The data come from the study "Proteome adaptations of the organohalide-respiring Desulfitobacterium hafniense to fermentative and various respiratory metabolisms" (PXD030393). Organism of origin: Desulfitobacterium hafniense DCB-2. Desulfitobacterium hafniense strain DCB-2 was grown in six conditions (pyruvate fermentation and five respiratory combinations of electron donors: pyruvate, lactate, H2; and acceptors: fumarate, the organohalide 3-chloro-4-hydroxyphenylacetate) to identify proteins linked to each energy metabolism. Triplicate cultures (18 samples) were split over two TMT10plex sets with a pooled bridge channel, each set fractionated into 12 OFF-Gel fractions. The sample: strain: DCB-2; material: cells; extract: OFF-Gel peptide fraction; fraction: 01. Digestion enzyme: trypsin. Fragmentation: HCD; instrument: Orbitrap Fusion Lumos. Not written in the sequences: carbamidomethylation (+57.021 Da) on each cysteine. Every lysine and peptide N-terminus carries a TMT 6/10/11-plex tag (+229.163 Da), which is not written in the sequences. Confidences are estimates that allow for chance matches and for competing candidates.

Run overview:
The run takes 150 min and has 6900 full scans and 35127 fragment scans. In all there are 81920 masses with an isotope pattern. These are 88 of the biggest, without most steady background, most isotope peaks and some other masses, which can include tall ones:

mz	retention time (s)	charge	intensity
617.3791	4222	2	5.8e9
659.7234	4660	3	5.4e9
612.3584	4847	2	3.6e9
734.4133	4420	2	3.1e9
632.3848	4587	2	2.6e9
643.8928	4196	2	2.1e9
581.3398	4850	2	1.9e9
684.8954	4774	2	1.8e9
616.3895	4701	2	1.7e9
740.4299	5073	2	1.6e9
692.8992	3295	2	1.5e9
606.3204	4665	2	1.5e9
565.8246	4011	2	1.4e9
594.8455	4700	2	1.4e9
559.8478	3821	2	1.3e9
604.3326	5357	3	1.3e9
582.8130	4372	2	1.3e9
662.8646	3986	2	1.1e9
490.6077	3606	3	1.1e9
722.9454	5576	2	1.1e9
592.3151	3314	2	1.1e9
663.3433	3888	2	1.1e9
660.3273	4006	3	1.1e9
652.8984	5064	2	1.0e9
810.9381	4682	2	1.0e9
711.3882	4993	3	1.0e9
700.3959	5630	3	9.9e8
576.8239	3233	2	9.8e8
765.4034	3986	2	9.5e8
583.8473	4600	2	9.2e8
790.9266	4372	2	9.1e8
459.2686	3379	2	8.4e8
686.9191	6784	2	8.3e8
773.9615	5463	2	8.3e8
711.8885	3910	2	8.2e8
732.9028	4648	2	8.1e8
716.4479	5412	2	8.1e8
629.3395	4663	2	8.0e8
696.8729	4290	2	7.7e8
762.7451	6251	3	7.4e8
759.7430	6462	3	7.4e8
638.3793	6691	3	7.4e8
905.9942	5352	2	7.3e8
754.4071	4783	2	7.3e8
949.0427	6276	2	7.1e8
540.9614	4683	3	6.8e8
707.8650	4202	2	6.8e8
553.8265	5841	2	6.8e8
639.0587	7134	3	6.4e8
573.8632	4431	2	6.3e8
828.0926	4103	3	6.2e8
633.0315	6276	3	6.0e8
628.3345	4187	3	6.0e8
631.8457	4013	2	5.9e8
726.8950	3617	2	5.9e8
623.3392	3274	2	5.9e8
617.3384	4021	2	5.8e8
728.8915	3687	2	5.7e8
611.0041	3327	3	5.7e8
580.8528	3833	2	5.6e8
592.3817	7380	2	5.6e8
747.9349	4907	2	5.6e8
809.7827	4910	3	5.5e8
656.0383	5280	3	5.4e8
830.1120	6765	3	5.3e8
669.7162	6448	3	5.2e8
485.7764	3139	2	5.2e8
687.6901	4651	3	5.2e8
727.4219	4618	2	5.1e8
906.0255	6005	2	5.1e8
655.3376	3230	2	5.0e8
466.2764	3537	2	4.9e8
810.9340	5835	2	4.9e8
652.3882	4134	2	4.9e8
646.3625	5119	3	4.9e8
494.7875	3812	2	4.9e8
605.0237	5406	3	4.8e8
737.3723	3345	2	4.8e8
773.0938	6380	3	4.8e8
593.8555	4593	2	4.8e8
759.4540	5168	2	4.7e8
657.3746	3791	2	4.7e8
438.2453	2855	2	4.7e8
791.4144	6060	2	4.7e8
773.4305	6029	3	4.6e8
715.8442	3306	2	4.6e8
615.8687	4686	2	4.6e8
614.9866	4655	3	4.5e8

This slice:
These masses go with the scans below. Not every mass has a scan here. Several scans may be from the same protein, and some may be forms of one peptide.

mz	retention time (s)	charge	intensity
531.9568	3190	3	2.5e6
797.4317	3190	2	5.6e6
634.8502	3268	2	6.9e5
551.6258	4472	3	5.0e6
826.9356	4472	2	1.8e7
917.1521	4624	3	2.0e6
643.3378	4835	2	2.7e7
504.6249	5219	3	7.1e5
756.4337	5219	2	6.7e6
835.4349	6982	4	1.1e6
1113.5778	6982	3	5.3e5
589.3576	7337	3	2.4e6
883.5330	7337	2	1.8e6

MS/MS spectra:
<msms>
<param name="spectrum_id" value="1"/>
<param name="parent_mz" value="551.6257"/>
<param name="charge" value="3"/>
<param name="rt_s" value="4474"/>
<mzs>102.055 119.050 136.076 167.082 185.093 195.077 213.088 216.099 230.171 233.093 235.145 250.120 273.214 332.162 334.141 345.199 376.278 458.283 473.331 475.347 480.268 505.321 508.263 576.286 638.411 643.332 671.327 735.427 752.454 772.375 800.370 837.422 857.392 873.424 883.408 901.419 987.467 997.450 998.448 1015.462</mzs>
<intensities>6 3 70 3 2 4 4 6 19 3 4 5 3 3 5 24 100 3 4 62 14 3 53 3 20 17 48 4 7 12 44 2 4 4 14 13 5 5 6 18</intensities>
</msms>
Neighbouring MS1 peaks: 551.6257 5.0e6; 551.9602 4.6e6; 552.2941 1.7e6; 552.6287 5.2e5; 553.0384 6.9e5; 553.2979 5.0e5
Fragment assignments:
376.28 → y1
475.35 → y2
638.41 → y3
752.45 → y4
345.20 → b1
508.26 → b2
671.33 → b3
800.37 → b4
901.42 → b5
1015.46 → b6
735.43 → y4-NH3
883.41 → b5-H2O
997.45 → b6-H2O
480.27 → a2
643.33 → a3
772.38 → a4
873.42 → a5
987.47 → a6
216.10 → int(TN)
102.06 → Imm-E
136.08 → Imm-Y
230.17 → whole tag
998.45 → b6-H2O M+1
Match: DYYETNYVK
ID confidence: near certain

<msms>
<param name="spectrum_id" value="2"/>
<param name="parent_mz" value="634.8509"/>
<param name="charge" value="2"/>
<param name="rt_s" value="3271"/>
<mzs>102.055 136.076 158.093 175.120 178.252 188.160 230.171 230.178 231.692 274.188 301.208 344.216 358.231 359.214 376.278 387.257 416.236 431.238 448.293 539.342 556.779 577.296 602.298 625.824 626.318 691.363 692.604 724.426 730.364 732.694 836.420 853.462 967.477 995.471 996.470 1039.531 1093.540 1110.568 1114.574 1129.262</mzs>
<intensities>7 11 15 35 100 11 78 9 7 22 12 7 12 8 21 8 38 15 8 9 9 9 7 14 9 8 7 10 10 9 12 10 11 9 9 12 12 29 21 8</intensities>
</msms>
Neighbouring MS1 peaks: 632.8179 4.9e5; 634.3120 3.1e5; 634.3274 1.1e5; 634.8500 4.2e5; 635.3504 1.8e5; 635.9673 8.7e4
Fragment assignments:
376.28 → y1
539.34 → y2
724.43 → y4
853.46 → y5
301.21 → b1
416.24 → b2
602.30 → b4
730.36 → b5
102.06 → Imm-E
136.08 → Imm-Y
230.17 → whole tag
Match: ADEGQYK
ID confidence: very likely

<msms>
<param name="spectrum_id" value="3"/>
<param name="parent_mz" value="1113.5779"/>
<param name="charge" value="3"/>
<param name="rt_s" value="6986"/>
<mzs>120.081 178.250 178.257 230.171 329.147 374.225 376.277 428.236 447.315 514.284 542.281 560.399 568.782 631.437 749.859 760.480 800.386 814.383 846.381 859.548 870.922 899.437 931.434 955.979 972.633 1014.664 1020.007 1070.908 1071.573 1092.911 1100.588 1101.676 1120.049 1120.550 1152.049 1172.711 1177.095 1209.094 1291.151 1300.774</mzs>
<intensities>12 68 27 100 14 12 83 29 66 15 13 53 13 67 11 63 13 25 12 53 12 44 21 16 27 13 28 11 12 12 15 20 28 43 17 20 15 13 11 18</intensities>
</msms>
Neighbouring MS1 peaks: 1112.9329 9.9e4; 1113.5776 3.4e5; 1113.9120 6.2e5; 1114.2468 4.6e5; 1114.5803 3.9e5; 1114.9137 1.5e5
Fragment assignments:
376.28 → y1
447.32 → y2
560.40 → y3
631.44 → y4
760.48 → y5
859.55 → y6
972.63 → y7
1101.68 → y8
1172.71 → y9
1300.77 → y10
428.24 → b2-CH4SO
542.28 → b3-CH4SO
329.15 → int(QAE)
120.08 → Imm-F
230.17 → whole tag
Match: M[+15.9949]DNM[+15.9949]ERPESFQELGIQAELVEALAK
ID confidence: very likely

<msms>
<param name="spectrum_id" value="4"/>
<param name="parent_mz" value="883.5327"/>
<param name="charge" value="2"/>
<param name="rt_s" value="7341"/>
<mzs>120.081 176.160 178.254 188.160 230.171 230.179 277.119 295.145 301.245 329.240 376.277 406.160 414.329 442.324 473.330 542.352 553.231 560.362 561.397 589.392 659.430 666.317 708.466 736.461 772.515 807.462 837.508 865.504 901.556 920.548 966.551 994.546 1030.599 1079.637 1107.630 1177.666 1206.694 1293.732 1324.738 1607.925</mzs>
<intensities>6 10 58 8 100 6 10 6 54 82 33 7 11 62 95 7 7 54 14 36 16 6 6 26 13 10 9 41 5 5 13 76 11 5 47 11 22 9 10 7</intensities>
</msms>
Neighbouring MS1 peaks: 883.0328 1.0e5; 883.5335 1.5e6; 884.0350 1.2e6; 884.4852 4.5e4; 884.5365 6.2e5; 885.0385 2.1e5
Fragment assignments:
376.28 → y1
473.33 → y2
560.36 → y3
659.43 → y4
772.52 → y5
901.56 → y6
1030.60 → y7
1177.67 → y8
1324.74 → y9
329.24 → b1
442.32 → b2
589.39 → b3
736.46 → b4
865.50 → b5
994.55 → b6
1107.63 → b7
1206.69 → b8
1293.73 → b9
542.35 → y3-H2O
301.25 → a1
414.33 → a2
561.40 → a3
708.47 → a4
837.51 → a5
966.55 → a6
1079.64 → a7
277.12 → int(FE)
295.15 → int(FF)
406.16 → int(FEE)
553.23 → int(FFEE)
120.08 → Imm-F
230.17 → whole tag
Match: VIFFEELVSPK
ID confidence: near certain

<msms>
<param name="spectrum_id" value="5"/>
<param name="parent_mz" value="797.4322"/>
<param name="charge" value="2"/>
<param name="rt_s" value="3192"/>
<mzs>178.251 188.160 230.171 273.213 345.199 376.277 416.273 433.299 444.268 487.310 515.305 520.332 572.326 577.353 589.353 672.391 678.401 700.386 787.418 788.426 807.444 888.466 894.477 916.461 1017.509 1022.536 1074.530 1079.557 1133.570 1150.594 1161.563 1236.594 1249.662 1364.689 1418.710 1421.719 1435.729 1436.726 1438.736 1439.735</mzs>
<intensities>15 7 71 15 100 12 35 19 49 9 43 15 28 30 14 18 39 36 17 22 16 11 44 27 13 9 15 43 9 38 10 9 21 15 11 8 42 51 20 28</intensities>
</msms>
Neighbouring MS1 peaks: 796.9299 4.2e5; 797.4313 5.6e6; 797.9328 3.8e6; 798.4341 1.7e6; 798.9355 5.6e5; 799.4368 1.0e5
Fragment assignments:
376.28 → y1
433.30 → y2
520.33 → y3
577.35 → y4
678.40 → y5
807.44 → y6
894.48 → y7
1022.54 → y8
1079.56 → y9
1150.59 → y10
1249.66 → y11
345.20 → b1
444.27 → b2
515.31 → b3
572.33 → b4
700.39 → b5
787.42 → b6
916.46 → b7
1017.51 → b8
1074.53 → b9
1161.56 → b10
1133.57 → y10-NH3
416.27 → a2
487.31 → a3
672.39 → a5
888.47 → a7
788.43 → prec-H2O++
230.17 → whole tag
Match: DVAGQSETGSGK
ID confidence: near certain

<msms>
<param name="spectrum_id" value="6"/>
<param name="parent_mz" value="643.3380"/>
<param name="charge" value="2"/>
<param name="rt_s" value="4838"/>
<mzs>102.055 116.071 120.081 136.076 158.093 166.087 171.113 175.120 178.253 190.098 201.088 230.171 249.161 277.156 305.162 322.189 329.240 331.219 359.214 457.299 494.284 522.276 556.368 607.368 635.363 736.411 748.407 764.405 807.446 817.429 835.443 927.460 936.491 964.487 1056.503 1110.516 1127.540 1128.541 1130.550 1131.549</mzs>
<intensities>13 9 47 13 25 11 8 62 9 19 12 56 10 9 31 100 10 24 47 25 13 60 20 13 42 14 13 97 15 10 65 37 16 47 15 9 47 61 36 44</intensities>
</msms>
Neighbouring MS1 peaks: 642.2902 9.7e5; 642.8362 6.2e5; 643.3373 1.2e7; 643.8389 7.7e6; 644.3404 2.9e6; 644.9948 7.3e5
Fragment assignments:
175.12 → y1
322.19 → y2
927.46 → y7
359.21 → b1
522.28 → b2
635.36 → b3
764.41 → b4
835.44 → b5
964.49 → b6
158.09 → y1-NH3
305.16 → y2-NH3
817.43 → b5-H2O
331.22 → a1
494.28 → a2
607.37 → a3
736.41 → a4
807.45 → a5
936.49 → a6
201.09 → int(EA)
249.16 → int(YL-CO)
277.16 → int(YL)
102.06 → Imm-E
120.08 → Imm-F
136.08 → Imm-Y
230.17 → whole tag
Match: EYLEAEFR
ID confidence: near certain

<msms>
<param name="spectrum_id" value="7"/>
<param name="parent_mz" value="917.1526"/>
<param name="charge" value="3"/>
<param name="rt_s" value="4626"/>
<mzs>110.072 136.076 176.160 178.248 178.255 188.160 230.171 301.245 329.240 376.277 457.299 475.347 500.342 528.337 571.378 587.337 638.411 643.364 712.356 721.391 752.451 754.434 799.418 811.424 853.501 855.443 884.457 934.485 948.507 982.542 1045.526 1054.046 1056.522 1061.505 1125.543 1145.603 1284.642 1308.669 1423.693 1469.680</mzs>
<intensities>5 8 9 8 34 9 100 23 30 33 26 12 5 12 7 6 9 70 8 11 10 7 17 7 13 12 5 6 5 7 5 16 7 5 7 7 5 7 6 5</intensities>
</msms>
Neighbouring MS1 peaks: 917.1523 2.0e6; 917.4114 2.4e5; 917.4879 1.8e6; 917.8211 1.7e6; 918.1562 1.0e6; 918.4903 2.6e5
Against scan 1, this peptide measures about 1096.58 Da heavier. The peaks in common include scan 1's y1, y2, y3 and y4.
Fragment assignments:
376.28 → y1
475.35 → y2
638.41 → y3
752.45 → y4
853.50 → y5
982.54 → y6
1145.60 → y7
1308.67 → y8
1423.69 → y9
712.36 → y9++
1054.05 → y13++
329.24 → b1
457.30 → b2
528.34 → b3
643.36 → b4
855.44 → b6
721.39 → b9++
884.46 → b11++
1056.52 → b14++
1045.53 → y13-NH3++
301.25 → a1
500.34 → a3
587.34 → int(DNK)
799.42 → int(KDYY)
136.08 → Imm-Y
230.17 → whole tag
Match: VQADPDNKDYYETNYVK
ID confidence: near certain

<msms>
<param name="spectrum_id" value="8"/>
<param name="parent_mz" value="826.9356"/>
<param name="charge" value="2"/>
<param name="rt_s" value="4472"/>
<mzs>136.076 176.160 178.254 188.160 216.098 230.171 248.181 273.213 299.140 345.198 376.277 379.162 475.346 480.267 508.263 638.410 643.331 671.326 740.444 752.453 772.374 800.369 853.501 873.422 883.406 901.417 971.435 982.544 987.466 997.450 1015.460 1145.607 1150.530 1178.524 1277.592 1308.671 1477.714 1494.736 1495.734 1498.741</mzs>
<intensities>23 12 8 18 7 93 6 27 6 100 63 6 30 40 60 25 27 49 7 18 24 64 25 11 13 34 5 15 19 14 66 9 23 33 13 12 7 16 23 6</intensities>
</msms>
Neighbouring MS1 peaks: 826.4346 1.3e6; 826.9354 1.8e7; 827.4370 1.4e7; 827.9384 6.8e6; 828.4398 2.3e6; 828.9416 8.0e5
The same neutral mass as scan 1, at another charge and at about the same time. Shared peaks include that scan's b3, b4, b5, b6, y1, y2, y3 and y4.
Fragment assignments:
376.28 → y1
475.35 → y2
638.41 → y3
752.45 → y4
853.50 → y5
982.54 → y6
1145.61 → y7
1308.67 → y8
345.20 → b1
508.26 → b2
671.33 → b3
800.37 → b4
901.42 → b5
1015.46 → b6
1178.52 → b7
1277.59 → b8
883.41 → b5-H2O
997.45 → b6-H2O
480.27 → a2
643.33 → a3
772.37 → a4
873.42 → a5
987.47 → a6
1150.53 → a7
216.10 → int(TN)
379.16 → int(TNY)
136.08 → Imm-Y
230.17 → whole tag
Match: DYYETNYVK
ID confidence: near certain

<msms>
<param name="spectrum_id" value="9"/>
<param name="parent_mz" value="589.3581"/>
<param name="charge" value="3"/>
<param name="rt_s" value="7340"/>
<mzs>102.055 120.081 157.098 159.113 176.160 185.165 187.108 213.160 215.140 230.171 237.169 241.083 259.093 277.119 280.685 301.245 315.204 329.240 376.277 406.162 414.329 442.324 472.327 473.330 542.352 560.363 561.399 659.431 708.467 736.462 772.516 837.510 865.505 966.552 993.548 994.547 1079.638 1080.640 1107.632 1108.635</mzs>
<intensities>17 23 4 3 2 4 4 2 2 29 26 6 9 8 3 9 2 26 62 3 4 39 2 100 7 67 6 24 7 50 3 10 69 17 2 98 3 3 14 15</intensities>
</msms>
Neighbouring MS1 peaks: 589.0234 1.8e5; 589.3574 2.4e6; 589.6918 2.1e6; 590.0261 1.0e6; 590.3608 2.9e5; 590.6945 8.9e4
Same neutral mass as scan 4, in a different charge state and at about the same time. Recurring here: scan 4's b5, b6, b7, y1, y2, y3, y4 and y5.
Fragment assignments:
376.28 → y1
473.33 → y2
237.17 → y2++
560.36 → y3
280.69 → y3++
659.43 → y4
772.52 → y5
329.24 → b1
442.32 → b2
736.46 → b4
865.51 → b5
994.55 → b6
1107.63 → b7
542.35 → y3-H2O
301.25 → a1
414.33 → a2
561.40 → a3
708.47 → a4
837.51 → a5
966.55 → a6
1079.64 → a7
159.11 → int(VS-CO)
185.17 → int(LV-CO)
187.11 → int(VS)
213.16 → int(LV)
241.08 → int(EE-H2O)
259.09 → int(EE)
277.12 → int(FE)
406.16 → int(FEE)
102.06 → Imm-E
120.08 → Imm-F
230.17 → whole tag
1080.64 → a7 M+1
1108.64 → b7 M+1
Match: VIFFEELVSPK
ID confidence: near certain

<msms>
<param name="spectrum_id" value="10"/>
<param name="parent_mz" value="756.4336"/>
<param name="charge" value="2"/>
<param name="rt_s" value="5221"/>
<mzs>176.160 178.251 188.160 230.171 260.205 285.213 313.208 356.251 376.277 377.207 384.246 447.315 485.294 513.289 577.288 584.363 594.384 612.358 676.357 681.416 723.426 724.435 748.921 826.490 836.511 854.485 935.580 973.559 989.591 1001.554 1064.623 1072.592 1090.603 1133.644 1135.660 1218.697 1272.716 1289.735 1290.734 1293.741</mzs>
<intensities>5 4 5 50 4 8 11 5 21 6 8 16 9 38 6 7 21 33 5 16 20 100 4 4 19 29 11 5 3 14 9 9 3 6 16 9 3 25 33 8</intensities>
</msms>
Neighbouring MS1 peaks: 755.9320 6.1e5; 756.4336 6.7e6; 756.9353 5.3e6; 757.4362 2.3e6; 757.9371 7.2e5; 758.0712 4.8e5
Fragment assignments:
376.28 → y1
447.32 → y2
594.38 → y3
723.43 → y4
836.51 → y5
935.58 → y6
1064.62 → y7
1135.66 → y8
377.21 → b1
577.29 → b3
676.36 → b4
384.25 → b2-CH4SO
513.29 → b3-CH4SO
612.36 → b4-CH4SO
854.49 → b6-CH4SO
1001.55 → b7-CH4SO
1072.59 → b8-CH4SO
724.44 → prec-CH4SO++
230.17 → whole tag
Match: M[+15.9949]AEVIEFAK
ID confidence: near certain

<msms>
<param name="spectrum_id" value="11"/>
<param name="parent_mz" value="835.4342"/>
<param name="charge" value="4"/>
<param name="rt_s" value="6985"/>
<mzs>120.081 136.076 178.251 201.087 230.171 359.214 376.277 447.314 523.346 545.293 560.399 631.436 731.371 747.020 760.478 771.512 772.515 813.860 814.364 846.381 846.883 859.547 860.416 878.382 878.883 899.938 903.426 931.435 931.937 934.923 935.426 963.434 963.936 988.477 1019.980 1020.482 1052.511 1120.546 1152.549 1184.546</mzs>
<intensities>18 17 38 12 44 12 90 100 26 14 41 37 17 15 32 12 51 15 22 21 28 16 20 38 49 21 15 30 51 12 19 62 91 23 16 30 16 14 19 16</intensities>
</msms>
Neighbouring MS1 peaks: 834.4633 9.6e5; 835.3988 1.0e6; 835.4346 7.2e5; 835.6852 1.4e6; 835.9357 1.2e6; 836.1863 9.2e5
Same neutral mass as scan 3, in a different charge state and at about the same time. The peaks in common include scan 3's y1, y2, y3, y4, y5 and y6.
Fragment assignments:
376.28 → y1
447.31 → y2
560.40 → y3
631.44 → y4
760.48 → y5
859.55 → y6
813.86 → b11++
878.38 → b12++
934.92 → b13++
963.43 → b14++
1019.98 → b15++
120.08 → Imm-F
230.17 → whole tag
814.36 → b11++ M+1
878.88 → b12++ M+1
935.43 → b13++ M+1
963.94 → b14++ M+1
1020.48 → b15++ M+1
Match: M[+15.9949]DNM[+15.9949]ERPESFQELGIQAELVEALAK
ID confidence: very likely

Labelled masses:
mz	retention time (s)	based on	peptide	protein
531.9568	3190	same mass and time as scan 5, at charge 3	DVAGQSETGSGK	DEAD/DEAH box helicase domain protein (B8FYM7)
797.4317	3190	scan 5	DVAGQSETGSGK	DEAD/DEAH box helicase domain protein (B8FYM7)
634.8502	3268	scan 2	ADEGQYK	UPF0342 protein Dhaf_4083 (B8FT76)
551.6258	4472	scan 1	DYYETNYVK	Periplasmic solute binding protein (B8FY06)
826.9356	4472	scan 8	DYYETNYVK	Periplasmic solute binding protein (B8FY06)
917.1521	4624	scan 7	VQADPDNKDYYETNYVK	Periplasmic solute binding protein (B8FY06)
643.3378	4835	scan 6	EYLEAEFR	UPF0342 protein Dhaf_4083 (B8FT76)
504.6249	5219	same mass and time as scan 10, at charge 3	M[+15.9949]AEVIEFAK	Periplasmic solute binding protein (B8FY06)
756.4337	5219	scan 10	M[+15.9949]AEVIEFAK	Periplasmic solute binding protein (B8FY06)
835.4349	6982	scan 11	M[+15.9949]DNM[+15.9949]ERPESFQELGIQAELVEALAK	DEAD/DEAH box helicase domain protein (B8FYM7)
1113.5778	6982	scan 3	M[+15.9949]DNM[+15.9949]ERPESFQELGIQAELVEALAK	DEAD/DEAH box helicase domain protein (B8FYM7)
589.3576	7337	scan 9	VIFFEELVSPK	Periplasmic solute binding protein (B8FY06)
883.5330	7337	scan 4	VIFFEELVSPK	Periplasmic solute binding protein (B8FY06)

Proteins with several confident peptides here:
- Scans 1, 4, 7, 8, 9 and 10: 4 peptides of Periplasmic solute binding protein (Dhaf_0042, B8FY06). These scans cover residues 184-200, 259-267 and 273-283 of its 332 residues.
- Scans 2 and 6: 2 peptides of UPF0342 protein Dhaf_4083 (Dhaf_4083, B8FT76). These scans cover residues 32-38 and 83-90 of its 124 residues.
- Scans 3, 5 and 11: 2 peptides of DEAD/DEAH box helicase domain protein (Dhaf_2927, B8FYM7). These scans cover residues 1-25 and 47-58 of its 443 residues.